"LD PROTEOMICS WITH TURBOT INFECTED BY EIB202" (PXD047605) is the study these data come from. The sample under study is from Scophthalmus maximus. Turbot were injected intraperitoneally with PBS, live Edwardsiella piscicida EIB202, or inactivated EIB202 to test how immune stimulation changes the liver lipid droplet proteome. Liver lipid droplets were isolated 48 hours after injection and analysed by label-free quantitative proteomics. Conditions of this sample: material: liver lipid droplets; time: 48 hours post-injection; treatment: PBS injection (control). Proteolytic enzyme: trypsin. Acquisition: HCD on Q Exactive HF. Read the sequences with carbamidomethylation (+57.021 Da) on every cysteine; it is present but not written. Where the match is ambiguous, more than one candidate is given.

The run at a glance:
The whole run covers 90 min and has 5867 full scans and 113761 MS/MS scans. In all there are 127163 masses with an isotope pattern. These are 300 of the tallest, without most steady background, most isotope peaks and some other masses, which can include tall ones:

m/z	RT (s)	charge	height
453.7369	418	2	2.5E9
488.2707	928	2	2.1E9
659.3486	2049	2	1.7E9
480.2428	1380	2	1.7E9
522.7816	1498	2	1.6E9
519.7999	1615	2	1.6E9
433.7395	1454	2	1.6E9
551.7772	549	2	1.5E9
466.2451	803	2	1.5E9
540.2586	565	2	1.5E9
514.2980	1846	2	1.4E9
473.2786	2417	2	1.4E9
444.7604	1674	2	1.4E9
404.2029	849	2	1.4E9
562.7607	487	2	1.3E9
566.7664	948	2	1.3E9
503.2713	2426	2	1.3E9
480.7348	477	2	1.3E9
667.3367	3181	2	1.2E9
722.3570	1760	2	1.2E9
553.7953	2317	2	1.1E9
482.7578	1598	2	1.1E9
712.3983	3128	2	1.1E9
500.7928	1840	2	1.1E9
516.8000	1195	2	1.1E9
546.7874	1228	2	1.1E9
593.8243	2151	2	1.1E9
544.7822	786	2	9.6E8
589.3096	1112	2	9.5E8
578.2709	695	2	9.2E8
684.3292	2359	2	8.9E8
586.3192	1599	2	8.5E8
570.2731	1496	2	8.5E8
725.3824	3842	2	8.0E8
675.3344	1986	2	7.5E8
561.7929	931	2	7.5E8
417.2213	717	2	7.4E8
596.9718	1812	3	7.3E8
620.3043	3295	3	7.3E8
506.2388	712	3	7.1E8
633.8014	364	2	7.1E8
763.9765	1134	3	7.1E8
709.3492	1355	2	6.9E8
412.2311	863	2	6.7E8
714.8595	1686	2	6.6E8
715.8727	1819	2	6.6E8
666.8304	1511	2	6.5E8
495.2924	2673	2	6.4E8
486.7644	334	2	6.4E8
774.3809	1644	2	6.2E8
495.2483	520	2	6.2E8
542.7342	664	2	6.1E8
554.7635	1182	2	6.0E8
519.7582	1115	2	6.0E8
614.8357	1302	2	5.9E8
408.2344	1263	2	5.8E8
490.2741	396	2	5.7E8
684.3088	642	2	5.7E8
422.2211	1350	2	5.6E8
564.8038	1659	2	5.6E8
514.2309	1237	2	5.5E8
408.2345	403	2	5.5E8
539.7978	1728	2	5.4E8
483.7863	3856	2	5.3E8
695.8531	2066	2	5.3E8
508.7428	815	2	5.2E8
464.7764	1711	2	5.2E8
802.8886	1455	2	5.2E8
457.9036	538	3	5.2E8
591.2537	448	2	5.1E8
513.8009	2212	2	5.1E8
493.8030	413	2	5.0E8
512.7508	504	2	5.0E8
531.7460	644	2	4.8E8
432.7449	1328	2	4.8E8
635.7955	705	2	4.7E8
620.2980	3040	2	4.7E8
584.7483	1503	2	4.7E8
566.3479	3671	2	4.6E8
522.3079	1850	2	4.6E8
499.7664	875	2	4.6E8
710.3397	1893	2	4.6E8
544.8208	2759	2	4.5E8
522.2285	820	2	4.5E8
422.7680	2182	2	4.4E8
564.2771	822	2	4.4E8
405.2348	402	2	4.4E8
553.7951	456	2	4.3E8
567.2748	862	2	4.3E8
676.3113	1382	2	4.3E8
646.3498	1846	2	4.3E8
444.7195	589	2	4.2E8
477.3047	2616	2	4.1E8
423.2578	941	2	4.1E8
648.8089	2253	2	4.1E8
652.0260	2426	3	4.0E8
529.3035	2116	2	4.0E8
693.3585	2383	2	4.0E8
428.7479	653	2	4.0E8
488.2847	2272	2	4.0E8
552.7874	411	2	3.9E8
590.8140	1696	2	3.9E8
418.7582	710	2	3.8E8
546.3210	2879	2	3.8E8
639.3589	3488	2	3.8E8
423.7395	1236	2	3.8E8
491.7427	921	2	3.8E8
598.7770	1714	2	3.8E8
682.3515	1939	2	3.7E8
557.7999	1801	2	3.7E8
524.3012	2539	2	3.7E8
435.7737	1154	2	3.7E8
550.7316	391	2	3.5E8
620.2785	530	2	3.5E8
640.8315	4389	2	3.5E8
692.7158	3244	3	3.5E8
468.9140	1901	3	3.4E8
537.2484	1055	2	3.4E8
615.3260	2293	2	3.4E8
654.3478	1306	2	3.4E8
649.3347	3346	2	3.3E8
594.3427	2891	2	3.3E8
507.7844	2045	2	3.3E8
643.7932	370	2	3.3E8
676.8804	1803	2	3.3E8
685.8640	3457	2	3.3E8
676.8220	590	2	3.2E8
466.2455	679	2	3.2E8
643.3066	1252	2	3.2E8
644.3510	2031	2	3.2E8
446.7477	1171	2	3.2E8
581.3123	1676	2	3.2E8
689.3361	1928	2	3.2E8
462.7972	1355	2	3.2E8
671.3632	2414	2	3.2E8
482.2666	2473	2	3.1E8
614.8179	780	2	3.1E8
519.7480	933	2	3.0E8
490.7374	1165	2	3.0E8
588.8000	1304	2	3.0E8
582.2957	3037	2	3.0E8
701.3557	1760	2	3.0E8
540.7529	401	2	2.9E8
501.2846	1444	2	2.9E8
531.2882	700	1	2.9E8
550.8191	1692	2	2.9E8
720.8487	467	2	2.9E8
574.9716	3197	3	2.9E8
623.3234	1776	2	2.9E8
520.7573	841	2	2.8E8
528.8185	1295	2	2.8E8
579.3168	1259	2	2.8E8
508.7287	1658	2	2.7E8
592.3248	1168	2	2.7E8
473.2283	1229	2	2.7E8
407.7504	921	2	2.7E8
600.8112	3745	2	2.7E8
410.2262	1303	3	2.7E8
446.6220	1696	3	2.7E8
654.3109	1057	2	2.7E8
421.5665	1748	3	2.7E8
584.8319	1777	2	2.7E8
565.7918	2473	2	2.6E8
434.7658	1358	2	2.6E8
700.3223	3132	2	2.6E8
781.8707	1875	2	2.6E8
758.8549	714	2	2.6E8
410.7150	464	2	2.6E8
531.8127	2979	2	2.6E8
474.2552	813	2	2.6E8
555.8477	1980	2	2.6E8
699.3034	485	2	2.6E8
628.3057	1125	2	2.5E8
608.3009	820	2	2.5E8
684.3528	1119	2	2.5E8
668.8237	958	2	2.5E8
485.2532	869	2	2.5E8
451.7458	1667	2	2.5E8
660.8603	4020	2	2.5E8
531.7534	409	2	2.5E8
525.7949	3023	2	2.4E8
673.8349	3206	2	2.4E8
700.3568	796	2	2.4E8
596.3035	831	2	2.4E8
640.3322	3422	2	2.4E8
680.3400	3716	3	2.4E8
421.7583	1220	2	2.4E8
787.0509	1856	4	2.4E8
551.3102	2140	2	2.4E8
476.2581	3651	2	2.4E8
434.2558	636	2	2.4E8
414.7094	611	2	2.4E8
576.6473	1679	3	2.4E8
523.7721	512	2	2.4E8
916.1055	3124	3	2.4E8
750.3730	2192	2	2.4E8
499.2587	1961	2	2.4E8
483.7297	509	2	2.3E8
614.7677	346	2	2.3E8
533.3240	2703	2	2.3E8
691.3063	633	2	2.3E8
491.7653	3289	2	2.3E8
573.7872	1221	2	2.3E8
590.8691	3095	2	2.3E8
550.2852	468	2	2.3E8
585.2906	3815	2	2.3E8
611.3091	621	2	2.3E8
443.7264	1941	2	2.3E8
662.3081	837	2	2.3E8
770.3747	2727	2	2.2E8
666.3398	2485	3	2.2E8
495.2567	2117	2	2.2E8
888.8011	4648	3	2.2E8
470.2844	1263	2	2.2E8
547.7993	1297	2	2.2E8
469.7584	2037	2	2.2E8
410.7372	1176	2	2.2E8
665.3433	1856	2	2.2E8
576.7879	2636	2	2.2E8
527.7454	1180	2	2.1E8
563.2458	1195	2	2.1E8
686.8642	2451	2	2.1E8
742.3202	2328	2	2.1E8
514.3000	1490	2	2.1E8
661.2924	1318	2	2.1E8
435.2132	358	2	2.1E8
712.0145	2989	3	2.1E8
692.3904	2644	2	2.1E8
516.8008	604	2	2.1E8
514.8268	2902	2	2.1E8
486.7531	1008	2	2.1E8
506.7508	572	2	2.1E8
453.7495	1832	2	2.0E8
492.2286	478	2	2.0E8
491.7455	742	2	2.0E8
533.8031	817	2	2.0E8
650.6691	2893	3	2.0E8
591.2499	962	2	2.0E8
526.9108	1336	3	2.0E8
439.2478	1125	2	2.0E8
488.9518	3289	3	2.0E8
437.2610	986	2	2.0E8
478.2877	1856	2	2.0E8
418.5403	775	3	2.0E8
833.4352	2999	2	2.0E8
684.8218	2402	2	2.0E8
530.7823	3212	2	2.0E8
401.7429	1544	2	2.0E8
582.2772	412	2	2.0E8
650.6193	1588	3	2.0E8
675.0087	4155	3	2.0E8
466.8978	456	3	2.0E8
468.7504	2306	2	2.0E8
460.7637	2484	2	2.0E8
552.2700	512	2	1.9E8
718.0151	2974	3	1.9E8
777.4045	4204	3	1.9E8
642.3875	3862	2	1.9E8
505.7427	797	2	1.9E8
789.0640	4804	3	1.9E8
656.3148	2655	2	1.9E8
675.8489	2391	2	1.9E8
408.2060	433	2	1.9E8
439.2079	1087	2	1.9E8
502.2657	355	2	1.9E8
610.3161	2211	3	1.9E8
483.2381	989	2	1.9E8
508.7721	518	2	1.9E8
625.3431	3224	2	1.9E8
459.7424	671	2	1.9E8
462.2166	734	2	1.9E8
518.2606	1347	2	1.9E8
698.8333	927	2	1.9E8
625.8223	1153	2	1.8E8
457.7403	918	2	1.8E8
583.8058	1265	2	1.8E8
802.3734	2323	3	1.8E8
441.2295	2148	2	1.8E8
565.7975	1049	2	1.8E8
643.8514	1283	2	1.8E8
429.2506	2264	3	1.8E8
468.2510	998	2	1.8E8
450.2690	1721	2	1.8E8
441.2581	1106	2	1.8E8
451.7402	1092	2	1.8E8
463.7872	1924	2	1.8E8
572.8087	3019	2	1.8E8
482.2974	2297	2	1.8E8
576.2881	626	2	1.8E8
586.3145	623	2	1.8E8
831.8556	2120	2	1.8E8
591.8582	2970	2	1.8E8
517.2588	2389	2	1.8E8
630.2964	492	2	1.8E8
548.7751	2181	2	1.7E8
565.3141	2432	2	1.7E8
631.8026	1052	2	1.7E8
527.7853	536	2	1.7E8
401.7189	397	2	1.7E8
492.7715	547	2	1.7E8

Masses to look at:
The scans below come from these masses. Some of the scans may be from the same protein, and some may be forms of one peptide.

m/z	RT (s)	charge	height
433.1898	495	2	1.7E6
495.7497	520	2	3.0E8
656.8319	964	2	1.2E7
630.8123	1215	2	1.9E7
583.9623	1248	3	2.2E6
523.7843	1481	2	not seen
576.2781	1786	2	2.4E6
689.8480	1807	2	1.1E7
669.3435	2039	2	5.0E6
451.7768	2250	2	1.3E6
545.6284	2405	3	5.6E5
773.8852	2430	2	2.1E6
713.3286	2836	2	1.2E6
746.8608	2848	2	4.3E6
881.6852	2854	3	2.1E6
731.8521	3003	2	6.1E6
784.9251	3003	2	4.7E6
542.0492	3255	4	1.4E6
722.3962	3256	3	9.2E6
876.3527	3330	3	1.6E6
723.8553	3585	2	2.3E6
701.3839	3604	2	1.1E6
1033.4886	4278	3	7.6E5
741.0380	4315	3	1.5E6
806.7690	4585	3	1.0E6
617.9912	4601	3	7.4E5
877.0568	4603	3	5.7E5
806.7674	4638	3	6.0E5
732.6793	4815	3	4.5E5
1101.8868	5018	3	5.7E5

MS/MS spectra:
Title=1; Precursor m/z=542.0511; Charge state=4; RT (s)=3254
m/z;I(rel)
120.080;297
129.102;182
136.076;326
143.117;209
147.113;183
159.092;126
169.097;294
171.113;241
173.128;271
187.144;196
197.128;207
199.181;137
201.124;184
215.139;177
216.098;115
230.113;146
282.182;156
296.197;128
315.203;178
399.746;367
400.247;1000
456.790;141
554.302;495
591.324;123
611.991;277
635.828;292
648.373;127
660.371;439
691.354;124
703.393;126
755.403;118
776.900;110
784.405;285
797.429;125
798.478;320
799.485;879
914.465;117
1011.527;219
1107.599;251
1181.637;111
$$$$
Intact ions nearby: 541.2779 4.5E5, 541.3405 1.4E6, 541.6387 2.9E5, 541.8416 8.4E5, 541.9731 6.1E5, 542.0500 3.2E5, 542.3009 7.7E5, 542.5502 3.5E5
Interpretation: ITVPALATQYPNVHPFTPAK - 0.90
Protein: APOBEC1 complementation factor (SMAX5B_007225, A0A2U9CNR7)
What each peak is: {"147.113": "y1+", "315.203": "y3+", "660.371": "y6+", "797.429": "y7+", "1107.599": "y10+", "554.302": "y10++", "635.828": "y11++", "215.139": "b2+", "129.102": "y1-H2O+", "201.124": "y2-NH3+", "691.354": "y12-NH3++", "776.900": "y14-H2O++", "197.128": "b2-H2O+", "296.197": "b3-H2O+", "187.144": "a2+", "282.182": "internal PAL", "120.080": "imm(F)", "136.076": "imm(Y)"}

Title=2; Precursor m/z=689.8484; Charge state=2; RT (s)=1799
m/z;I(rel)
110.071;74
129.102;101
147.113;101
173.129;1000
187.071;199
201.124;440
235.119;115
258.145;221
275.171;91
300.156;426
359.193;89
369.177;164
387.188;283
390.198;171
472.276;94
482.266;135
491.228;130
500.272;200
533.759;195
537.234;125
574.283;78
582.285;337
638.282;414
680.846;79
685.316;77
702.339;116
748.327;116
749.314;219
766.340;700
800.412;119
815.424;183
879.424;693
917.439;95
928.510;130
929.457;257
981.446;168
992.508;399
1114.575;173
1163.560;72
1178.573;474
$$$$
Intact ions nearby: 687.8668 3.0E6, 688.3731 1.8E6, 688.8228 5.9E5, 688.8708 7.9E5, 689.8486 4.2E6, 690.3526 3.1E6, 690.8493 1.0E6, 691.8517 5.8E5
Interpretation: SLGELIQTM[+15.9949]N[+0.9840]GAK - 0.99
Protein: Triosephosphate isomerase (tpi1b, A0A2U9AXK3)
What each peak is: {"147.113": "y1+", "275.171": "y3+", "390.198": "y4+", "537.234": "y5+", "638.282": "y6+", "766.340": "y7+", "879.424": "y8+", "992.508": "y9+", "1178.573": "y11+", "201.124": "b2+", "258.145": "b3+", "387.188": "b4+", "500.272": "b5+", "129.102": "y1-H2O+", "574.283": "y6-CH4SO+", "702.339": "y7-CH4SO+", "748.327": "y7-H2O+", "749.314": "y7-NH3+", "815.424": "y8-CH4SO+", "928.510": "y9-CH4SO+", "1114.575": "y11-CH4SO+", "369.177": "b4-H2O+", "482.266": "b5-H2O+", "173.129": "a2+", "359.193": "a4+", "472.276": "a5+", "680.846": "precursor-H2O++", "187.071": "internal GE", "300.156": "internal LGE"}

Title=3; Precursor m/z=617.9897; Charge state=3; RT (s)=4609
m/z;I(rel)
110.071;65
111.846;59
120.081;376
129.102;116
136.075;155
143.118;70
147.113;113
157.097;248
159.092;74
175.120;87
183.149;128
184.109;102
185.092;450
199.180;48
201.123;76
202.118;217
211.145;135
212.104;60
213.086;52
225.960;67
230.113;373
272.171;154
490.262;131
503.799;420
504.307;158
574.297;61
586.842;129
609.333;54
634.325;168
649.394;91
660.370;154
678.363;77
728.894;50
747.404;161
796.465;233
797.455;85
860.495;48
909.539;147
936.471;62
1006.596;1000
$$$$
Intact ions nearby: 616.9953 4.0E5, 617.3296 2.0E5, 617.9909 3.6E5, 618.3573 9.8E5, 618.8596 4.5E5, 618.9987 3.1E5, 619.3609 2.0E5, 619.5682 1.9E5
Interpretation: M[+15.9949]ALELLTQEFGISIDR - 0.90
Protein: Alanine--tRNA ligase (aars1, A0A2U9C0S6)
What each peak is: {"175.120": "y1+", "202.118": "y3++", "490.262": "y4+", "660.370": "y6+", "936.471": "y8+", "574.297": "b5+", "120.081": "imm(F)"}

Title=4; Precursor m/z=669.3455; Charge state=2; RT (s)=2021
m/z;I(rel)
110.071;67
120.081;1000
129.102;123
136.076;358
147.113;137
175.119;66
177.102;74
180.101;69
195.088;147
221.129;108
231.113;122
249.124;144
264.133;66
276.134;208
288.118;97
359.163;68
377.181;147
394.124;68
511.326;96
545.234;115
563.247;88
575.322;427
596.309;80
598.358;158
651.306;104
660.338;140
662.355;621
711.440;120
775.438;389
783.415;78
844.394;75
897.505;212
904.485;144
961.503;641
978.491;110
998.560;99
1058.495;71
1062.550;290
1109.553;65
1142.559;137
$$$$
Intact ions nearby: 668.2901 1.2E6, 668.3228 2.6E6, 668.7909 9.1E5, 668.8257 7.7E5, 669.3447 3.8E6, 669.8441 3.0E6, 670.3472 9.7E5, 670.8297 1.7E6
Interpretation: GAFTGEISPAM[+15.9949]IK - 0.99
Protein: Triosephosphate isomerase (tpi1b, A0A2U9AXK3)
What each peak is: {"147.113": "y1+", "575.322": "y5+", "662.355": "y6+", "775.438": "y7+", "904.485": "y8+", "961.503": "y9+", "1062.550": "y10+", "276.134": "b3+", "377.181": "b4+", "563.247": "b6+", "129.102": "y1-H2O+", "511.326": "y5-CH4SO+", "598.358": "y6-CH4SO+", "711.440": "y7-CH4SO+", "897.505": "y9-CH4SO+", "596.309": "y11-H2O++", "545.234": "b6-H2O+", "660.338": "precursor-H2O++", "221.129": "internal FT-CO", "231.113": "internal FT-H2O", "249.124": "internal FT", "288.118": "internal TGE", "120.081": "imm(F)"}

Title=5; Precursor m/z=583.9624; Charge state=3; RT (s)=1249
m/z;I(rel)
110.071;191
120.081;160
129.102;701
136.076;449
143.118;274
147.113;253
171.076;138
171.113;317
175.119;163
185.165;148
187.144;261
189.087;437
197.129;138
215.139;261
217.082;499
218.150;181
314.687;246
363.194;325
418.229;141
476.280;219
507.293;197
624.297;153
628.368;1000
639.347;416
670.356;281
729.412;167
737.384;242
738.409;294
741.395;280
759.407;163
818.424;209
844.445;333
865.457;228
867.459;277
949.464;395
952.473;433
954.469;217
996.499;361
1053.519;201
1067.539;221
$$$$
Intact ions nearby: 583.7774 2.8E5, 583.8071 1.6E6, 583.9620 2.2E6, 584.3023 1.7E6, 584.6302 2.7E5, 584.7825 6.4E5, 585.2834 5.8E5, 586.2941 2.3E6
Interpretation: EAKPVYAM[+15.9949]DTPLAEAK - 0.90
Protein: Alanine--tRNA ligase (aars1, A0A2U9C0S6)
What each peak is: {"147.113": "y1+", "218.150": "y2+", "418.229": "y4+", "628.368": "y6+", "314.687": "y6++", "729.412": "y7+", "844.445": "y8+", "759.407": "b7+", "129.102": "y1-H2O+", "507.293": "b5-H2O+", "670.356": "b6-H2O+", "741.395": "b7-H2O+", "136.076": "imm(Y)"}
Likely co-fragmented peptide: VAEEVYLSTR, charge 2, m/z 583.81; its peaks: b2+ 171.113, y1+ 175.119, y4+ 476.280, y5+ 639.347, y7+ 867.459, y8+ 996.499, y9+ 1067.539

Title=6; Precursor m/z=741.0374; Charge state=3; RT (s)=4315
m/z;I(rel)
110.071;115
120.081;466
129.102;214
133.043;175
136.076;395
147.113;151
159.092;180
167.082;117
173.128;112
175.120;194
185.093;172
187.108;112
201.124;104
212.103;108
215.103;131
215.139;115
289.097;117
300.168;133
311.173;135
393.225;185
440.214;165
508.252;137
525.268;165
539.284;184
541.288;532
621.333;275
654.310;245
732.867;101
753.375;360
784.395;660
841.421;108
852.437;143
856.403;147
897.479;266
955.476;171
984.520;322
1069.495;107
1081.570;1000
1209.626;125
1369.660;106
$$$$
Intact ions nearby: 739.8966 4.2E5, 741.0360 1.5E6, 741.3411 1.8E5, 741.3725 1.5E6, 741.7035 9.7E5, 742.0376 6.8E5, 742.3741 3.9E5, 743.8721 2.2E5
Interpretation: VDPNVEVVCGAPSIYLDFAR - 0.99
Protein: Triosephosphate isomerase (tpi1b, A0A2U9AXK3)
What each peak is: {"175.120": "y1+", "393.225": "y3+", "508.252": "y4+", "621.333": "y5+", "311.173": "y5++", "784.395": "y6+", "897.479": "y7+", "984.520": "y8+", "1081.570": "y9+", "541.288": "y9++", "1209.626": "y11+", "1369.660": "y12+", "955.476": "y17++", "215.103": "b2+", "525.268": "b5+", "654.310": "b6+", "753.375": "b7+", "852.437": "b8+", "1069.495": "b10+", "187.108": "a2+", "167.082": "internal PS-H2O", "173.128": "internal SI-CO", "185.093": "internal PS", "201.124": "internal SI", "212.103": "internal PN", "289.097": "internal CGA", "440.214": "internal PNVE", "539.284": "internal PNVEV", "120.081": "imm(F)", "133.043": "imm(C(cam))", "136.076": "imm(Y)"}

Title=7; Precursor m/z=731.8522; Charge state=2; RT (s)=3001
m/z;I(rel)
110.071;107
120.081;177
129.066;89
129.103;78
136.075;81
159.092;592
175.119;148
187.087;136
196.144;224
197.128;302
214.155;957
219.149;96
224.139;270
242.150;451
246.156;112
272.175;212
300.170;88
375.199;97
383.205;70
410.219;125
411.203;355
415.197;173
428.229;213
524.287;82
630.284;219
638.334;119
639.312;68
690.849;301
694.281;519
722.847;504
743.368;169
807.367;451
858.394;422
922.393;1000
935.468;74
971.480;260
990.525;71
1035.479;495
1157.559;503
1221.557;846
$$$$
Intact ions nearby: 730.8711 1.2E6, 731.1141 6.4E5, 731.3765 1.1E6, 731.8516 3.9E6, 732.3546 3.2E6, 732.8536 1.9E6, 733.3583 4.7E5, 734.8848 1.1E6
Interpretation: QIWIDLGM[+15.9949]DEAR - 0.99
Protein: Alanine--tRNA ligase (aars1, A0A2U9C0S6)
What each peak is: {"175.119": "y1+", "246.156": "y2+", "375.199": "y3+", "694.281": "y6+", "807.367": "y7+", "922.393": "y8+", "1035.479": "y9+", "1221.557": "y10+", "242.150": "b2+", "428.229": "b3+", "630.284": "y6-CH4SO+", "743.368": "y7-CH4SO+", "858.394": "y8-CH4SO+", "971.480": "y9-CH4SO+", "1157.559": "y10-CH4SO+", "224.139": "b2-H2O+", "410.219": "b3-H2O+", "411.203": "b3-NH3+", "524.287": "b4-NH3+", "638.334": "b5-H2O+", "639.312": "b5-NH3+", "214.155": "a2+", "722.847": "precursor-H2O++", "272.175": "internal IW-CO", "300.170": "internal IW", "415.197": "internal WID", "159.092": "imm(W)"}

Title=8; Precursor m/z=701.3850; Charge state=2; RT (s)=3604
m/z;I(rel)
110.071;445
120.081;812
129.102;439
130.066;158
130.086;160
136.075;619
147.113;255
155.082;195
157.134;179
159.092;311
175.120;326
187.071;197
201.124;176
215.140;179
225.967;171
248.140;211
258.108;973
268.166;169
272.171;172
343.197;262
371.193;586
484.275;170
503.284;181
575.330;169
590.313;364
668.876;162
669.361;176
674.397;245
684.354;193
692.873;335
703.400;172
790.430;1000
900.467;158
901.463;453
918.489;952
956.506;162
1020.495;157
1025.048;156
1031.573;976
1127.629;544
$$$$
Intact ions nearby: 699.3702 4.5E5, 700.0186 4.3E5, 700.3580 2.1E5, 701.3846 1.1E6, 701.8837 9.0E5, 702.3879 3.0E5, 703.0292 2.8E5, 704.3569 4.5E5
Interpretation: ADALLQSLSALGDK - 0.99
Protein: Alanine--tRNA ligase (aars1, A0A2U9C0S6)
What each peak is: {"147.113": "y1+", "503.284": "y5+", "590.313": "y6+", "703.400": "y7+", "790.430": "y8+", "918.489": "y9+", "1031.573": "y10+", "187.071": "b2+", "258.108": "b3+", "371.193": "b4+", "484.275": "b5+", "129.102": "y1-H2O+", "130.086": "y1-NH3+", "343.197": "y7-H2O++", "901.463": "y9-NH3+", "1127.629": "y11-NH3+", "692.873": "precursor-NH3++", "201.124": "internal SL"}

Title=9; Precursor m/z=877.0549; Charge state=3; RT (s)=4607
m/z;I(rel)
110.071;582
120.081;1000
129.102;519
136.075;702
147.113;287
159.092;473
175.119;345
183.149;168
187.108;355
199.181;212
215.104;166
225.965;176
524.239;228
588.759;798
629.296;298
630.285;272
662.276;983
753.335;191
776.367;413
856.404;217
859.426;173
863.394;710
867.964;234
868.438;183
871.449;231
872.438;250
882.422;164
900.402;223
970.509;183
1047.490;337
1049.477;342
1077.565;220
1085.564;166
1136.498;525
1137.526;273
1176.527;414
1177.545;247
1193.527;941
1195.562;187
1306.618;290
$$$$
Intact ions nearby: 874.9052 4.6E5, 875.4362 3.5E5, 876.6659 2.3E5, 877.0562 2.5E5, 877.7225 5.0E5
Interpretation: DVYHHTFFEM[+15.9949]LGSWSFGDYFK - 0.99
Protein: Alanine--tRNA ligase (aars1, A0A2U9C0S6)
What each peak is: {"147.113": "y1+", "629.296": "y5+", "776.367": "y6+", "863.394": "y7+", "1049.477": "y8+", "1136.498": "y9+", "1193.527": "y10+", "1306.618": "y11+", "215.104": "b2+", "753.335": "b6+", "900.402": "b7+", "524.239": "b8++", "1176.527": "b9+", "588.759": "b9++", "662.276": "b10++", "129.102": "y1-H2O+", "187.108": "a2+", "110.071": "imm(H)", "120.081": "imm(F)", "136.075": "imm(Y)", "159.092": "imm(W)"}

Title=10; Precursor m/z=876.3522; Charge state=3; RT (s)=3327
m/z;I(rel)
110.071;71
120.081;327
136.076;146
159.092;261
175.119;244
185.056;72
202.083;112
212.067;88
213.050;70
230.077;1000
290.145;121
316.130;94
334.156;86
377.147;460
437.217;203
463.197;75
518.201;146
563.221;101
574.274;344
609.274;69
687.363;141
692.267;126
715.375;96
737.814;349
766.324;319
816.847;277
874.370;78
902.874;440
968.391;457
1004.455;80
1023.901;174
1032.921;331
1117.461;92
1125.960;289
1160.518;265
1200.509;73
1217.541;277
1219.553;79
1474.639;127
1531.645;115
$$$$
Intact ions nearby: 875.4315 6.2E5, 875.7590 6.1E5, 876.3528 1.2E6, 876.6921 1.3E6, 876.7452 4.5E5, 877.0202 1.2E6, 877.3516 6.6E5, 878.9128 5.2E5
Interpretation: DNFWEMGDTGPCGPCSEIHFDR - 0.99
Protein: Alanine--tRNA ligase (aars1, A0A2U9C0S6)
What each peak is: {"175.119": "y1+", "290.145": "y2+", "437.217": "y3+", "574.274": "y4+", "687.363": "y5+", "1160.518": "y9+", "1217.541": "y10+", "609.274": "y10++", "1474.639": "y12+", "737.814": "y12++", "1531.645": "y13+", "766.324": "y13++", "816.847": "y14++", "874.370": "y15++", "902.874": "y16++", "968.391": "y17++", "1032.921": "y18++", "1125.960": "y19++", "230.077": "b2+", "377.147": "b3+", "563.221": "b4+", "692.267": "b5+", "1200.509": "y10-NH3+", "1023.901": "y18-H2O++", "1117.461": "y19-NH3++", "212.067": "b2-H2O+", "213.050": "b2-NH3+", "202.083": "a2+", "316.130": "internal WE", "334.156": "internal FW", "463.197": "internal FWE", "110.071": "imm(H)", "120.081": "imm(F)", "159.092": "imm(W)"}

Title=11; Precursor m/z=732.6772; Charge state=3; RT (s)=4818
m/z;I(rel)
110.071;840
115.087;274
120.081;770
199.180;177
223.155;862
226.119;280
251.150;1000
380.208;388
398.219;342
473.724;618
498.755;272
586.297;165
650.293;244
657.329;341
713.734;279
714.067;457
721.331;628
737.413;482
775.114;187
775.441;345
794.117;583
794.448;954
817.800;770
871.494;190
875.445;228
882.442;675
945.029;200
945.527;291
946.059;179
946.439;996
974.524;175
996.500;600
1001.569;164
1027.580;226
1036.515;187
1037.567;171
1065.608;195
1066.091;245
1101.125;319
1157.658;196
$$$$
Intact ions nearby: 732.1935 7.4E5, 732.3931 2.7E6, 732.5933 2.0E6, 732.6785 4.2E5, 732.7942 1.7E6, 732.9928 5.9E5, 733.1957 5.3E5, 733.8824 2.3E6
Interpretation: MSNYDTDLFIPYFEAIEK - 0.50 or something else - 0.50
Protein: Alanine--tRNA ligase (aars1, A0A2U9C0S6), if the peptide is right
What each peak is: {"996.500": "y8+", "498.755": "y8++", "120.081": "imm(F)"}
Likely co-fragmented peptide: HIFPPNLERPTLAVVGFIHALGAIM[+15.9949]PQAEM[+15.9949]QAR, charge 5, m/z 732.19; its peaks: b2+ 251.150, b3+ 398.219, y5+ 650.293, y6+ 721.331, y8+ 946.439

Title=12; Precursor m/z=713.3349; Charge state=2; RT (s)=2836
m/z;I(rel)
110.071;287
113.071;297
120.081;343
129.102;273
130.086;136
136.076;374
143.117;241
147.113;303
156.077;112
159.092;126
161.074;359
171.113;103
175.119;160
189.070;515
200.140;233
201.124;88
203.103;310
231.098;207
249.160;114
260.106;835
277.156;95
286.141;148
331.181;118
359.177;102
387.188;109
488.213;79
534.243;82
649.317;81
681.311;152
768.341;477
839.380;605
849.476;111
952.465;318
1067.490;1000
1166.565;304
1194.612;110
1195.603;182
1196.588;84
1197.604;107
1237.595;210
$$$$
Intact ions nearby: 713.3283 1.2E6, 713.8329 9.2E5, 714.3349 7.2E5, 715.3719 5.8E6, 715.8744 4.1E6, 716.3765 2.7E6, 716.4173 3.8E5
Interpretation: GMAVDLASFEEEK - 0.99
Protein: Alanine--tRNA ligase (aars1, A0A2U9C0S6)
What each peak is: {"147.113": "y1+", "534.243": "y4+", "681.311": "y5+", "768.341": "y6+", "839.380": "y7+", "952.465": "y8+", "1067.490": "y9+", "1166.565": "y10+", "1237.595": "y11+", "189.070": "b2+", "260.106": "b3+", "359.177": "b4+", "129.102": "y1-H2O+", "130.086": "y1-NH3+", "387.188": "y3-H2O+", "161.074": "a2+", "331.181": "a4+", "143.117": "internal AV-CO", "171.113": "internal AV", "286.141": "internal AVD", "120.081": "imm(F)"}

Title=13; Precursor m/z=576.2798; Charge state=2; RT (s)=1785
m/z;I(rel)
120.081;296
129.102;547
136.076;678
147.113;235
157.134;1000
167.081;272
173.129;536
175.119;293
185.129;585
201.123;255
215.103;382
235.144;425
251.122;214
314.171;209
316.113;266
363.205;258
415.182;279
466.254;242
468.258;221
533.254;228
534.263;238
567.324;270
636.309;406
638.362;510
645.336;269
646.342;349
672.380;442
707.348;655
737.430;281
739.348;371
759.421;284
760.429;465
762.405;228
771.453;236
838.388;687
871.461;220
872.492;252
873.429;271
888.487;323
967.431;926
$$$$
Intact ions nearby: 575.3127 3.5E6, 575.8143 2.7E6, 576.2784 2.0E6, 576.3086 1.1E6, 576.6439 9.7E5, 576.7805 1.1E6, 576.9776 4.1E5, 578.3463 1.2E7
Interpretation: ALEMANEFAR - 0.99
Protein: Alanine--tRNA ligase (aars1, A0A2U9C0S6)
What each peak is: {"175.119": "y1+", "636.309": "y5+", "707.348": "y6+", "838.388": "y7+", "967.431": "y8+", "185.129": "b2+", "314.171": "b3+", "157.134": "a2+", "120.081": "imm(F)"}

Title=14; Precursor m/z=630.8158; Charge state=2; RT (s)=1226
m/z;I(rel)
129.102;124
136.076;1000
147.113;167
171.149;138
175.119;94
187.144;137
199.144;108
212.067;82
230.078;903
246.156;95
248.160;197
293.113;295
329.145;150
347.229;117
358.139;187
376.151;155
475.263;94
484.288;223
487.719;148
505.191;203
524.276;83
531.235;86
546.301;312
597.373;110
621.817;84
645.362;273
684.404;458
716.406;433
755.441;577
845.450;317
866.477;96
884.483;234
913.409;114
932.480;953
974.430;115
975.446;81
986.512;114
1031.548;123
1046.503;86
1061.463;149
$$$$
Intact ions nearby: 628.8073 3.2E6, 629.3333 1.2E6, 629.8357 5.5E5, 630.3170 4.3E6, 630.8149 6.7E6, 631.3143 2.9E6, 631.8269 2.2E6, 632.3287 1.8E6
Interpretation: DNVSEAVANSVR - 0.99
Protein: Triosephosphate isomerase (tpi1b, A0A2U9AXK3)
What each peak is: {"175.119": "y1+", "475.263": "y4+", "546.301": "y5+", "645.362": "y6+", "716.406": "y7+", "845.450": "y8+", "932.480": "y9+", "1031.548": "y10+", "230.078": "b2+", "329.145": "b3+", "212.067": "b2-H2O+"}

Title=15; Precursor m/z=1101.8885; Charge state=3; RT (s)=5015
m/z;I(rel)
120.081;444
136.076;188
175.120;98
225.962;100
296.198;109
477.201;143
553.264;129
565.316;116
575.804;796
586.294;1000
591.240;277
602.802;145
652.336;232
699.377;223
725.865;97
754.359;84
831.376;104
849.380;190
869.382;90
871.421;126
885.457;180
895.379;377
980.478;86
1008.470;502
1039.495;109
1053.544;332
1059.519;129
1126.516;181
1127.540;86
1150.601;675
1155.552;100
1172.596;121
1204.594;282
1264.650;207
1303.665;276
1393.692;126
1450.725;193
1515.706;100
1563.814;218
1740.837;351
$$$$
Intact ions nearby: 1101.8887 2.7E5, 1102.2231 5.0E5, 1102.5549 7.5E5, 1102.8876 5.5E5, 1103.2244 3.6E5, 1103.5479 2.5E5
Interpretation: IPYDDYQLPVVFLPSYENPPAWIPAQDR - 0.98
Protein: PDZ domain-containing protein 11 (PDZD11, A0A8D3AZH7)
What each peak is: {"175.120": "y1+", "586.294": "y5+", "699.377": "y6+", "885.457": "y7+", "1053.544": "y9+", "1150.601": "y10+", "575.804": "y10++", "1264.650": "y11+", "1393.692": "y12+", "1740.837": "y15+", "895.379": "b7+", "1008.470": "b8+", "1204.594": "b10+", "1303.665": "b11+", "1450.725": "b12+", "1563.814": "b13+", "980.478": "a8+", "296.198": "internal PVV", "477.201": "internal PSYE", "565.316": "internal PPAWI", "591.240": "internal PSYEN", "120.081": "imm(F)", "136.076": "imm(Y)"}

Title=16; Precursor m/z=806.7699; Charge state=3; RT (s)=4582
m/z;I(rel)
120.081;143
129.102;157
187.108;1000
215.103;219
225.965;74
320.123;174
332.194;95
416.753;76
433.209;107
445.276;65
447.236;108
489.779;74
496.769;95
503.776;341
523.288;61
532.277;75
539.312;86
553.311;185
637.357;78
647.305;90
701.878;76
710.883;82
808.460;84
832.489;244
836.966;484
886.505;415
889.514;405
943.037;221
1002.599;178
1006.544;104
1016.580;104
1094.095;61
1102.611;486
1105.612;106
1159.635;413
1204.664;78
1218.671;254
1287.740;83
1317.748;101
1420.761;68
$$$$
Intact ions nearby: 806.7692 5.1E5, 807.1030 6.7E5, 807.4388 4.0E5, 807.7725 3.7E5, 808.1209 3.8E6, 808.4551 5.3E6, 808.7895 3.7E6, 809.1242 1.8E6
Interpretation: DVDGFLVGGASLKPEFVEIINAK - 0.90
Protein: Triosephosphate isomerase (tpi1b, A0A2U9AXK3)
What each peak is: {"332.194": "y3+", "445.276": "y4+", "1159.635": "y10+", "1287.740": "y11+", "808.460": "y15++", "836.966": "y16++", "886.505": "y17++", "943.037": "y18++", "1016.580": "y19++", "1102.611": "y21++", "215.103": "b2+", "647.305": "b6+", "129.102": "y1-H2O+", "523.288": "y9-NH3++", "1094.095": "y21-NH3++", "187.108": "a2+", "320.123": "internal DGF", "433.209": "internal DGFL", "120.081": "imm(F)"}

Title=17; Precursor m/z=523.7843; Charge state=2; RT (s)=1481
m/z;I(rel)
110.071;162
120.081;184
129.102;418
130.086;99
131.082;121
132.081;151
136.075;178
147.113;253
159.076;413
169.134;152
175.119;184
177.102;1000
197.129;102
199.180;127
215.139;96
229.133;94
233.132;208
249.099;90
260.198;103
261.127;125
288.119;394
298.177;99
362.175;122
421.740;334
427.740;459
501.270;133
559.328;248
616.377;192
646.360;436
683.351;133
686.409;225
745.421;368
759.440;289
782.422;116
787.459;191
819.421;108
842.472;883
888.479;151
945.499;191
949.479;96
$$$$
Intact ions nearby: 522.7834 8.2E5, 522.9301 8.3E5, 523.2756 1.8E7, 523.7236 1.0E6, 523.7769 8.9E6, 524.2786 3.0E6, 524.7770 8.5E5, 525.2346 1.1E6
Interpretation: TGEISPAMIK - 0.99
Protein: Triosephosphate isomerase (tpi1b, A0A2U9AXK3)
What each peak is: {"147.113": "y1+", "260.198": "y2+", "559.328": "y5+", "646.360": "y6+", "759.440": "y7+", "888.479": "y8+", "945.499": "y9+", "159.076": "b2+", "288.119": "b3+", "129.102": "y1-H2O+", "130.086": "y1-NH3+", "131.082": "a2+", "298.177": "internal ISP"}

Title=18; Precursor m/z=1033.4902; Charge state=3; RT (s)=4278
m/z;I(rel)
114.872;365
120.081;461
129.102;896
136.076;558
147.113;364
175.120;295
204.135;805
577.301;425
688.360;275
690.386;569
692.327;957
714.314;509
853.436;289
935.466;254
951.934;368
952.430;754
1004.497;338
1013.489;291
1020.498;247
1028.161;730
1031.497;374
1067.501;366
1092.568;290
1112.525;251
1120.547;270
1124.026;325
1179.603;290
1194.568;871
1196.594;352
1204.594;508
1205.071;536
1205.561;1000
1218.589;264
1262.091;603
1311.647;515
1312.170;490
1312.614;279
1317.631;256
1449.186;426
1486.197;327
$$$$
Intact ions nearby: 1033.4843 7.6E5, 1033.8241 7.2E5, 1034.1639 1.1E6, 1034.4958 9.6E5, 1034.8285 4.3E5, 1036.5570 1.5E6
Interpretation: unidentified

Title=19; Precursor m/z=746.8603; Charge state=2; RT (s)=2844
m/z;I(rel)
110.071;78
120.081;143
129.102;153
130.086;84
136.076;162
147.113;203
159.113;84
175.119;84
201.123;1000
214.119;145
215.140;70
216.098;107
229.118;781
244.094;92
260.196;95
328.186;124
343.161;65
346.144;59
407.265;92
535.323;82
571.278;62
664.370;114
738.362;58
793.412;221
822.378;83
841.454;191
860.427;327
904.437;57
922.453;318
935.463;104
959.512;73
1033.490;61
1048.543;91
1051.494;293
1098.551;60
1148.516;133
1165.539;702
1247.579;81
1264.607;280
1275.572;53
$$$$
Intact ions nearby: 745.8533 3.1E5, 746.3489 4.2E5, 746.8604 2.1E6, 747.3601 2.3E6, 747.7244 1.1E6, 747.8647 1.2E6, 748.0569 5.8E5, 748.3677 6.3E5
Interpretation: DIVNEEEEQFLK - 0.99
Protein: Alanine--tRNA ligase (aars1, A0A2U9C0S6)
What each peak is: {"147.113": "y1+", "260.196": "y2+", "407.265": "y3+", "535.323": "y4+", "664.370": "y5+", "793.412": "y6+", "922.453": "y7+", "1051.494": "y8+", "1165.539": "y9+", "1264.607": "y10+", "229.118": "b2+", "328.186": "b3+", "571.278": "b5+", "129.102": "y1-H2O+", "130.086": "y1-NH3+", "904.437": "y7-H2O+", "1033.490": "y8-H2O+", "1148.516": "y9-NH3+", "1247.579": "y10-NH3+", "201.123": "a2+", "214.119": "internal VN", "216.098": "internal NE-CO", "244.094": "internal NE", "343.161": "internal VNE", "120.081": "imm(F)"}

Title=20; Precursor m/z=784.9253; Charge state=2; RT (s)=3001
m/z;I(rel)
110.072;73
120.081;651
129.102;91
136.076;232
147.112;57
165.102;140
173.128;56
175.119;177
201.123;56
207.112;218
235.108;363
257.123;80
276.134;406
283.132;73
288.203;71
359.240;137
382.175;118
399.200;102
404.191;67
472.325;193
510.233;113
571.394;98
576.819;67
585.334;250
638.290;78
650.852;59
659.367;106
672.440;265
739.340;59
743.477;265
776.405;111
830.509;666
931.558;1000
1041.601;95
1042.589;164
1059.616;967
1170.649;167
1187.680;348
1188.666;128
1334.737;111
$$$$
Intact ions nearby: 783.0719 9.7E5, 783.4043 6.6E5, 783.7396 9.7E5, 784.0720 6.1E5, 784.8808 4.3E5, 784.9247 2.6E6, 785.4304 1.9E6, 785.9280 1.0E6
Interpretation: YAFQQTSATVLALR - 0.99
Protein: Alanine--tRNA ligase (aars1, A0A2U9C0S6)
What each peak is: {"175.119": "y1+", "288.203": "y2+", "359.240": "y3+", "472.325": "y4+", "571.394": "y5+", "672.440": "y6+", "743.477": "y7+", "830.509": "y8+", "931.558": "y9+", "1059.616": "y10+", "1187.680": "y11+", "1334.737": "y12+", "235.108": "b2+", "382.175": "b3+", "510.233": "b4+", "638.290": "b5+", "739.340": "b6+", "1041.601": "y10-H2O+", "1042.589": "y10-NH3+", "1170.649": "y11-NH3+", "585.334": "y11-H2O++", "659.367": "y12-NH3++", "207.112": "a2+", "776.405": "precursor-NH3++", "173.128": "internal TV-CO", "201.123": "internal TV", "257.123": "internal QQ", "276.134": "internal FQ", "404.191": "internal FQQ", "120.081": "imm(F)", "136.076": "imm(Y)"}

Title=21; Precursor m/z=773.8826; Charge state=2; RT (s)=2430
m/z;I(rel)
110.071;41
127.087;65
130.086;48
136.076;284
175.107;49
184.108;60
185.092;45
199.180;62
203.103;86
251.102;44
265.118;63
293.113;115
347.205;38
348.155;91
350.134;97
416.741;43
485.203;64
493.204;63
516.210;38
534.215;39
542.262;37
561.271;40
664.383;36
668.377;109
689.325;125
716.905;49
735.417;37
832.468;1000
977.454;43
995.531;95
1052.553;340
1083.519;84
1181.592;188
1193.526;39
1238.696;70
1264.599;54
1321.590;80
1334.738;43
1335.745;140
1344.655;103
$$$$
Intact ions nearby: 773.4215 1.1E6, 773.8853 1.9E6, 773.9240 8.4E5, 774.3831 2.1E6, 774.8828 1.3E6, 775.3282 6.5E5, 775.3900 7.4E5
Interpretation: TTYEGYPAFAVATR - 0.99
Protein: APOBEC1 complementation factor (SMAX5B_007225, A0A2U9CNR7)
What each peak is: {"347.205": "y3+", "664.383": "y6+", "735.417": "y7+", "832.468": "y8+", "416.741": "y8++", "995.531": "y9+", "1052.553": "y10+", "1181.592": "y11+", "1344.655": "y12+", "203.103": "b2+", "185.092": "b2-H2O+", "348.155": "b3-H2O+", "534.215": "b5-H2O+", "175.107": "a2+", "265.118": "internal TY", "293.113": "internal YE", "350.134": "internal YEG", "136.076": "imm(Y)"}

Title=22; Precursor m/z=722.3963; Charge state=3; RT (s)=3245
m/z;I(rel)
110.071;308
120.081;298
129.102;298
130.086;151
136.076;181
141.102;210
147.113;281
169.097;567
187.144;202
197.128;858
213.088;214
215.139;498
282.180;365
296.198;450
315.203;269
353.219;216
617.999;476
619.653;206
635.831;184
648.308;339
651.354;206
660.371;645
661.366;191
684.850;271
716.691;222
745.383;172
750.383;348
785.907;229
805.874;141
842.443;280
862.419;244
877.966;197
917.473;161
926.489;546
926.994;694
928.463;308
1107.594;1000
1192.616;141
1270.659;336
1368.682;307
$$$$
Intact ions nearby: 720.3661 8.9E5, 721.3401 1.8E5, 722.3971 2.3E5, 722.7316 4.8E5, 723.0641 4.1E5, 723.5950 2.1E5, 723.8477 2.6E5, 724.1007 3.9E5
Same neutral mass as scan 1, in a different charge state and at about the same time. Shared peaks include scan 1's b2+, y1+, y3+, y6+, y10+ and y11++.
Interpretation: ITVPALATQYPNVHPFTPAK - 0.99
Protein: APOBEC1 complementation factor (SMAX5B_007225, A0A2U9CNR7)
What each peak is: {"147.113": "y1+", "315.203": "y3+", "660.371": "y6+", "1107.594": "y10+", "1270.659": "y11+", "635.831": "y11++", "750.383": "y13++", "785.907": "y14++", "842.443": "y15++", "877.966": "y16++", "926.489": "y17++", "617.999": "y17+++", "215.139": "b2+", "129.102": "y1-H2O+", "130.086": "y1-NH3+", "197.128": "b2-H2O+", "296.198": "b3-H2O+", "917.473": "b17-NH3++", "187.144": "a2+", "141.102": "internal PA-CO", "169.097": "internal PA", "282.180": "internal PAL", "353.219": "internal PALA", "110.071": "imm(H)", "120.081": "imm(F)", "136.076": "imm(Y)", "926.994": "y17++ isotope"}

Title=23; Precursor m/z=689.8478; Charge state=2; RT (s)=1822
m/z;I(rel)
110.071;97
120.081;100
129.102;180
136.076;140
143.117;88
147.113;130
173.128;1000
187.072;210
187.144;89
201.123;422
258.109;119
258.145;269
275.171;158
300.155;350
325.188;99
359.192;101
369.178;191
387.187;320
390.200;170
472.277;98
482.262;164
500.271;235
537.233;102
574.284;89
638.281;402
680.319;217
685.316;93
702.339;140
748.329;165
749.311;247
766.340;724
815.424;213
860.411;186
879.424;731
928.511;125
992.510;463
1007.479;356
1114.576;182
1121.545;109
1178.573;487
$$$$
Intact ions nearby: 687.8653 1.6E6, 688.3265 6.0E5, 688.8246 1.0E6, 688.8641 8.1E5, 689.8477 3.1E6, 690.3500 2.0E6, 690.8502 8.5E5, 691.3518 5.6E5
Same precursor as scan 2 and at about the same time. Shared peaks include scan 2's y3+, y4+, y5+, y6+, y7+, y8+, y9+ and y11+.
Interpretation: SLGELIQTM[+15.9949]N[+0.9840]GAK - 0.99
Protein: Triosephosphate isomerase (tpi1b, A0A2U9AXK3)
What each peak is: {"147.113": "y1+", "275.171": "y3+", "390.200": "y4+", "537.233": "y5+", "638.281": "y6+", "766.340": "y7+", "879.424": "y8+", "992.510": "y9+", "1121.545": "y10+", "1178.573": "y11+", "201.123": "b2+", "258.145": "b3+", "387.187": "b4+", "500.271": "b5+", "129.102": "y1-H2O+", "574.284": "y6-CH4SO+", "702.339": "y7-CH4SO+", "748.329": "y7-H2O+", "749.311": "y7-NH3+", "815.424": "y8-CH4SO+", "928.511": "y9-CH4SO+", "1114.576": "y11-CH4SO+", "369.178": "b4-H2O+", "482.262": "b5-H2O+", "173.128": "a2+", "359.192": "a4+", "472.277": "a5+", "187.072": "internal GE", "300.155": "internal LGE"}

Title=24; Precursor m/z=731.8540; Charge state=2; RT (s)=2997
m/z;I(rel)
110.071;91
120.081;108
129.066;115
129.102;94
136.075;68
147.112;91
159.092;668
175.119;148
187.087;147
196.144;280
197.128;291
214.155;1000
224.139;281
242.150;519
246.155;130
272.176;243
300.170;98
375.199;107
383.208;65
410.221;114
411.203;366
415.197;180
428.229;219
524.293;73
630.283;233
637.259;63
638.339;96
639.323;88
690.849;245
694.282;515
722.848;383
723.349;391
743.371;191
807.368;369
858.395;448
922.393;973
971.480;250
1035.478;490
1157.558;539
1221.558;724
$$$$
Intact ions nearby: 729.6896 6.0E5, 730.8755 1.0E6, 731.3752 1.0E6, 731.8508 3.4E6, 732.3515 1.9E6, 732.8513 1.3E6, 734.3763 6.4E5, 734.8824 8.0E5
Same precursor as scan 7 and at about the same time. The peaks in common include scan 7's y1+, y2+, y3+, y6+, y7+, y8+, y9+ and y10+.
Interpretation: QIWIDLGM[+15.9949]DEAR - 0.99
Protein: Alanine--tRNA ligase (aars1, A0A2U9C0S6)
What each peak is: {"175.119": "y1+", "246.155": "y2+", "375.199": "y3+", "637.259": "y5+", "694.282": "y6+", "807.368": "y7+", "922.393": "y8+", "1035.478": "y9+", "1221.558": "y10+", "242.150": "b2+", "428.229": "b3+", "630.283": "y6-CH4SO+", "743.371": "y7-CH4SO+", "858.395": "y8-CH4SO+", "971.480": "y9-CH4SO+", "1157.558": "y10-CH4SO+", "224.139": "b2-H2O+", "410.221": "b3-H2O+", "411.203": "b3-NH3+", "214.155": "a2+", "722.848": "precursor-H2O++", "272.176": "internal IW-CO", "300.170": "internal IW", "415.197": "internal WID", "159.092": "imm(W)", "723.349": "precursor-H2O++ isotope"}

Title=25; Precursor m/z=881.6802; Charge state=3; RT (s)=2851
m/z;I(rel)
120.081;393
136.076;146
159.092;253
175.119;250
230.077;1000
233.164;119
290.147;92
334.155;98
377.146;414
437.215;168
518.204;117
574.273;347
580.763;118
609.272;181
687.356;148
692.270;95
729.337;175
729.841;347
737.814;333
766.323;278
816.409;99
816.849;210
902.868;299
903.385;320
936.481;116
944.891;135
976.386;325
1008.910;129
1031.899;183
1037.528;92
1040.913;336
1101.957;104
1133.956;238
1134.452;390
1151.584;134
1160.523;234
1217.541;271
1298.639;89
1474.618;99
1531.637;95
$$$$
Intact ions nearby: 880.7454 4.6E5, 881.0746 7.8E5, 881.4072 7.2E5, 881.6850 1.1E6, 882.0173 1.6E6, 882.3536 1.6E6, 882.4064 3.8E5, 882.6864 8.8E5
Against scan 10, this peptide measures about 15.98 Da heavier. Shared peaks include scan 10's y10+, y10++, y12+, y12++, y13+, y13++, y14++ and y16++. Shifted by that mass, divided by the ion's charge: that scan's y17++ to 976.386, y18++ to 1040.913, y19++ to 1133.956.
Interpretation: DNFWEM[+15.9949]GDTGPCGPCSEIHFDR - 0.99
Protein: Alanine--tRNA ligase (aars1, A0A2U9C0S6)
What each peak is: {"175.119": "y1+", "290.147": "y2+", "437.215": "y3+", "574.273": "y4+", "687.356": "y5+", "816.409": "y6+", "1160.523": "y9+", "580.763": "y9++", "1217.541": "y10+", "609.272": "y10++", "1474.618": "y12+", "737.814": "y12++", "1531.637": "y13+", "766.323": "y13++", "816.849": "y14++", "902.868": "y16++", "976.386": "y17++", "1040.913": "y18++", "1133.956": "y19++", "230.077": "b2+", "377.146": "b3+", "692.270": "b5+", "1008.910": "y18-CH4SO++", "1031.899": "y18-H2O++", "1101.957": "y19-CH4SO++", "334.155": "internal FW", "120.081": "imm(F)", "159.092": "imm(W)", "1134.452": "y19++ isotope"}

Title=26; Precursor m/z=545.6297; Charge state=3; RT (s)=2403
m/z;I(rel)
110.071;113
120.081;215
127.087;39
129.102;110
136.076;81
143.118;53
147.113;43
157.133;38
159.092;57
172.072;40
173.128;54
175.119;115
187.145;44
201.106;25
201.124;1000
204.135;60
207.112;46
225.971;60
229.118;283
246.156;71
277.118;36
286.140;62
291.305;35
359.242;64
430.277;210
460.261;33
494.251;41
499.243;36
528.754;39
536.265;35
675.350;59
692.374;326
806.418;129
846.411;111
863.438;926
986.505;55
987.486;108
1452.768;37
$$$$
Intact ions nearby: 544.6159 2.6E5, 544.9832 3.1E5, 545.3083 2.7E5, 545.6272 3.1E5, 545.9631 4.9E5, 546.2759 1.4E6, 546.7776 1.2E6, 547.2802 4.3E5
Interpretation: no reliable match
Seems to contain ions of: DLGNFDAIAR, charge 2, m/z 546.28; its peaks: y1+ 175.119, b2+ 229.118, y2+ 246.156, b3+ 286.140, y3+ 359.242, y4+ 430.277, y6+ 692.374, y7+ 806.418, y8+ 863.438

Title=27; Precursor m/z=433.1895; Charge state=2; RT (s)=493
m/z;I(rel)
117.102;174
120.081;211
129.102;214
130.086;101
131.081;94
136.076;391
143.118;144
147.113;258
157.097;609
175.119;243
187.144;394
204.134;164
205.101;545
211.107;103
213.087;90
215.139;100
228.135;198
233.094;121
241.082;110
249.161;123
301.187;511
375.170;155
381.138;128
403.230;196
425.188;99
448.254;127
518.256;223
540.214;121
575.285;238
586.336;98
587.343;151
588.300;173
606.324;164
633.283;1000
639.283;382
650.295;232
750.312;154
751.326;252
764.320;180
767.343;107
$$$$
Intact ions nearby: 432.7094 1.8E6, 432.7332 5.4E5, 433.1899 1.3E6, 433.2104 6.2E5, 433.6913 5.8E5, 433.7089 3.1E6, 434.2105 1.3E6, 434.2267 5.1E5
Interpretation: TMDDLDR - 0.99
Protein: Alanine--tRNA ligase (aars1, A0A2U9C0S6)
What each peak is: {"175.119": "y1+", "403.230": "y3+", "518.256": "y4+", "633.283": "y5+", "764.320": "y6+", "233.094": "b2+", "205.101": "a2+"}

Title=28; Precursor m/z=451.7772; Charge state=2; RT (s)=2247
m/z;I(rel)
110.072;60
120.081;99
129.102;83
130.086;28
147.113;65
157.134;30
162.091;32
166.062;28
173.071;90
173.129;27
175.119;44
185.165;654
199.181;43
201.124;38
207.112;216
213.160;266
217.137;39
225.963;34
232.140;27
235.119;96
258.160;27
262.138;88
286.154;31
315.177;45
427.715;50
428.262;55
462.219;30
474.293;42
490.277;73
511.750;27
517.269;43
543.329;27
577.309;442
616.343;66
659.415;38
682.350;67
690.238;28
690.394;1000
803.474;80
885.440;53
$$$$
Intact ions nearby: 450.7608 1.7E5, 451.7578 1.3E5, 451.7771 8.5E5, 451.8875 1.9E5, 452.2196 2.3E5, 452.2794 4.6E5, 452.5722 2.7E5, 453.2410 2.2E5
Interpretation: not identified

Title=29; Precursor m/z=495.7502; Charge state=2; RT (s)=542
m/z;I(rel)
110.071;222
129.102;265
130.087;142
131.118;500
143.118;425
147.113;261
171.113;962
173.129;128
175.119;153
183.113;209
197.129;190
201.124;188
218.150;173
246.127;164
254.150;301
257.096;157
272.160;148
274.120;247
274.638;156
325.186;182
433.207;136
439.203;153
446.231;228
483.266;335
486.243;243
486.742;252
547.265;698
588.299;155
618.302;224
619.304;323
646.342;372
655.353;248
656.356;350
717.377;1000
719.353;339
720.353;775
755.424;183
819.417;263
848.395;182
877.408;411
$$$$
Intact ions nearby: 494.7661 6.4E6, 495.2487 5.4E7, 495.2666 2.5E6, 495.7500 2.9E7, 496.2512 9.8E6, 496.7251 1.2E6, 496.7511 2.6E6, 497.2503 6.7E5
Interpretation: LCAAVEEAK - 0.98
Protein: APOBEC1 complementation factor (SMAX5B_007225, A0A2U9CNR7)
What each peak is: {"147.113": "y1+", "218.150": "y2+", "646.342": "y6+", "717.377": "y7+", "877.408": "y8+", "439.203": "y8++", "274.120": "b2+", "129.102": "y1-H2O+", "130.087": "y1-NH3+", "201.124": "y2-NH3+", "246.127": "a2+", "486.742": "precursor-H2O++"}

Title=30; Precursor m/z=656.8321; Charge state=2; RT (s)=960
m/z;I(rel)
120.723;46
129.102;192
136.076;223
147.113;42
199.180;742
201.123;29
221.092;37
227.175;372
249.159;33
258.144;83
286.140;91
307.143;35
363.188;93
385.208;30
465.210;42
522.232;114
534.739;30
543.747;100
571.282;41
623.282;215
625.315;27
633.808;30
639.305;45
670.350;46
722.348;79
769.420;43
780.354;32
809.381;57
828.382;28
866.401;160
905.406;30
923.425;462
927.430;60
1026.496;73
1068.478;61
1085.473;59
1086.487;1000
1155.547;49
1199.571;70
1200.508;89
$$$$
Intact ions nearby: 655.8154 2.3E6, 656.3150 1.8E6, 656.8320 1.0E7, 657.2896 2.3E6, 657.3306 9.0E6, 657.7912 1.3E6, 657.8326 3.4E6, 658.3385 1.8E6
Interpretation: IIYGGSVTGGTCK - 0.99
Protein: Triosephosphate isomerase (tpi1b, A0A2U9AXK3)
What each peak is: {"147.113": "y1+", "307.143": "y2+", "465.210": "y4+", "522.232": "y5+", "623.282": "y6+", "722.348": "y7+", "809.381": "y8+", "866.401": "y9+", "923.425": "y10+", "1086.487": "y11+", "543.747": "y11++", "1199.571": "y12+", "227.175": "b2+", "129.102": "y1-H2O+", "905.406": "y10-H2O+", "1068.478": "y11-H2O+", "534.739": "y11-H2O++", "199.180": "a2+", "201.123": "internal VT", "221.092": "internal YG", "258.144": "internal VTG", "136.076": "imm(Y)"}

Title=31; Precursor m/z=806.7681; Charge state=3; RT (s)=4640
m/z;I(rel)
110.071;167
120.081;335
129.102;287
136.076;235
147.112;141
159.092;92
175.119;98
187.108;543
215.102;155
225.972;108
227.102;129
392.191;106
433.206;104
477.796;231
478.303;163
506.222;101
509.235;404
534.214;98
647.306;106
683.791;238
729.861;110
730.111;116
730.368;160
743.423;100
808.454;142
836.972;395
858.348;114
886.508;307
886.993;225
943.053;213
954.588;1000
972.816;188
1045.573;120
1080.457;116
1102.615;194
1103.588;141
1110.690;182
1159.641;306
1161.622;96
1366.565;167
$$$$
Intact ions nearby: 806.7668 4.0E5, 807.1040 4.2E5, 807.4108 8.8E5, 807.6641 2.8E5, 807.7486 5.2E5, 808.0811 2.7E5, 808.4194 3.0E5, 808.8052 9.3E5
Same precursor as scan 16. Shared peaks include scan 16's b2+, b6+, y10+, y15++, y16++, y17++, y18++ and y21++.
Interpretation: DVDGFLVGGASLKPEFVEIINAK - 0.90
Protein: Triosephosphate isomerase (tpi1b, A0A2U9AXK3)
What each peak is: {"147.112": "y1+", "1159.641": "y10+", "808.454": "y15++", "836.972": "y16++", "886.508": "y17++", "943.053": "y18++", "1102.615": "y21++", "215.102": "b2+", "534.214": "b5+", "647.306": "b6+", "129.102": "y1-H2O+", "1045.573": "y9-NH3+", "187.108": "a2+", "120.081": "imm(F)"}

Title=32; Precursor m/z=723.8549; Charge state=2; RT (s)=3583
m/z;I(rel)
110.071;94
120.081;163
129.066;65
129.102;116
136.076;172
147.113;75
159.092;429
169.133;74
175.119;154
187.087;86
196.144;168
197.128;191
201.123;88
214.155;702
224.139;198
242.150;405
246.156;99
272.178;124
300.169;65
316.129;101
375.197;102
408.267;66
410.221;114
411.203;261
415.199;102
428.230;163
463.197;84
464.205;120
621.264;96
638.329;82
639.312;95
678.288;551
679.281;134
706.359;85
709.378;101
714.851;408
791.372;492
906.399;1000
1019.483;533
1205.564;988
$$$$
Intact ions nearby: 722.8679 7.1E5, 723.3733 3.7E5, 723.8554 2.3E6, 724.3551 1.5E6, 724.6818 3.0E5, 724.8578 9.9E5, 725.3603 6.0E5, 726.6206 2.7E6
Relative to scan 7, the neutral mass is about 15.99 Da lighter. The peaks in common include that scan's b2+, b3+, y1+, y2+ and y3+. Moved by the same mass: that scan's y6+ to 678.288, y7+ to 791.372, y8+ to 906.399, y9+ to 1019.483, y10+ to 1205.564.
Interpretation: QIWIDLGMDEAR - 0.99
Protein: Alanine--tRNA ligase (aars1, A0A2U9C0S6)
What each peak is: {"175.119": "y1+", "246.156": "y2+", "375.197": "y3+", "621.264": "y5+", "678.288": "y6+", "791.372": "y7+", "906.399": "y8+", "1019.483": "y9+", "1205.564": "y10+", "242.150": "b2+", "428.230": "b3+", "224.139": "b2-H2O+", "410.221": "b3-H2O+", "411.203": "b3-NH3+", "638.329": "b5-H2O+", "639.312": "b5-NH3+", "214.155": "a2+", "714.851": "precursor-H2O++", "272.178": "internal IW-CO", "300.169": "internal IW", "415.199": "internal WID", "159.092": "imm(W)"}

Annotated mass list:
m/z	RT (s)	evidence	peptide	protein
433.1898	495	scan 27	TMDDLDR	aars1
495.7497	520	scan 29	LCAAVEEAK	APOBEC1 complementation factor (A0A2U9CNR7)
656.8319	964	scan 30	IIYGGSVTGGTCK	tpi1b
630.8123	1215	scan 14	DNVSEAVANSVR	tpi1b
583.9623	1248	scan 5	EAKPVYAM[+15.9949]DTPLAEAK	aars1
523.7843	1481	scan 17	TGEISPAMIK	tpi1b
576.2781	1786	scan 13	ALEMANEFAR	aars1
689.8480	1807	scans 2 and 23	SLGELIQTM[+15.9949]N[+0.9840]GAK	tpi1b
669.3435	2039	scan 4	GAFTGEISPAM[+15.9949]IK	tpi1b
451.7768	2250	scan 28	unassigned	-
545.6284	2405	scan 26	unassigned	-
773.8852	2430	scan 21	TTYEGYPAFAVATR	APOBEC1 complementation factor (A0A2U9CNR7)
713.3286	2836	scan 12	GMAVDLASFEEEK	aars1
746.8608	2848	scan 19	DIVNEEEEQFLK	aars1
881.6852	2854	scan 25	DNFWEM[+15.9949]GDTGPCGPCSEIHFDR	aars1
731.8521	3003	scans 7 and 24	QIWIDLGM[+15.9949]DEAR	aars1
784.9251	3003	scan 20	YAFQQTSATVLALR	aars1
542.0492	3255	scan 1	ITVPALATQYPNVHPFTPAK	APOBEC1 complementation factor (A0A2U9CNR7)
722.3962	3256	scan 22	ITVPALATQYPNVHPFTPAK	APOBEC1 complementation factor (A0A2U9CNR7)
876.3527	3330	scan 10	DNFWEMGDTGPCGPCSEIHFDR	aars1
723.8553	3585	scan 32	QIWIDLGMDEAR	aars1
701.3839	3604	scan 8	ADALLQSLSALGDK	aars1
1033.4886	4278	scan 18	unassigned	-
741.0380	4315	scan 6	VDPNVEVVCGAPSIYLDFAR	tpi1b
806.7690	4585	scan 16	DVDGFLVGGASLKPEFVEIINAK	tpi1b
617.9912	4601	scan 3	M[+15.9949]ALELLTQEFGISIDR	aars1
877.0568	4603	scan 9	DVYHHTFFEM[+15.9949]LGSWSFGDYFK	aars1
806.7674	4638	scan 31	DVDGFLVGGASLKPEFVEIINAK	tpi1b
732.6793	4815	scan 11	MSNYDTDLFIPYFEAIEK (uncertain)	aars1, if the peptide is right
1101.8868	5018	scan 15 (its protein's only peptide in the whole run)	IPYDDYQLPVVFLPSYENPPAWIPAQDR	PDZD11 (rests on one peptide)

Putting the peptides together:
- Scans 1, 21, 22 and 29: 3 peptides of APOBEC1 complementation factor (SMAX5B_007225, A0A2U9CNR7). These scans cover residues 497-525 and 590-603 of its 611 residues.
- Scans 2, 4, 6, 14, 16, 17, 23, 30 and 31: 7 peptides of Triosephosphate isomerase (tpi1b, A0A2U9AXK3). These scans cover residues 19-51, 71-83, 193-217 and 224-246 of its 247 residues.
- Scans 3, 5, 7, 8, 9, 10, 12, 13, 19, 20, 24, 25, 27 and 32: 11 peptides of Alanine--tRNA ligase (aars1, A0A2U9C0S6). These scans cover residues 91-111, 117-132, 154-165, 173-194, 373-384, 433-445, 497-510, 662-677, 767-780, 825-831 and 951-960 of its 966 residues. Scan 11 may belong here too.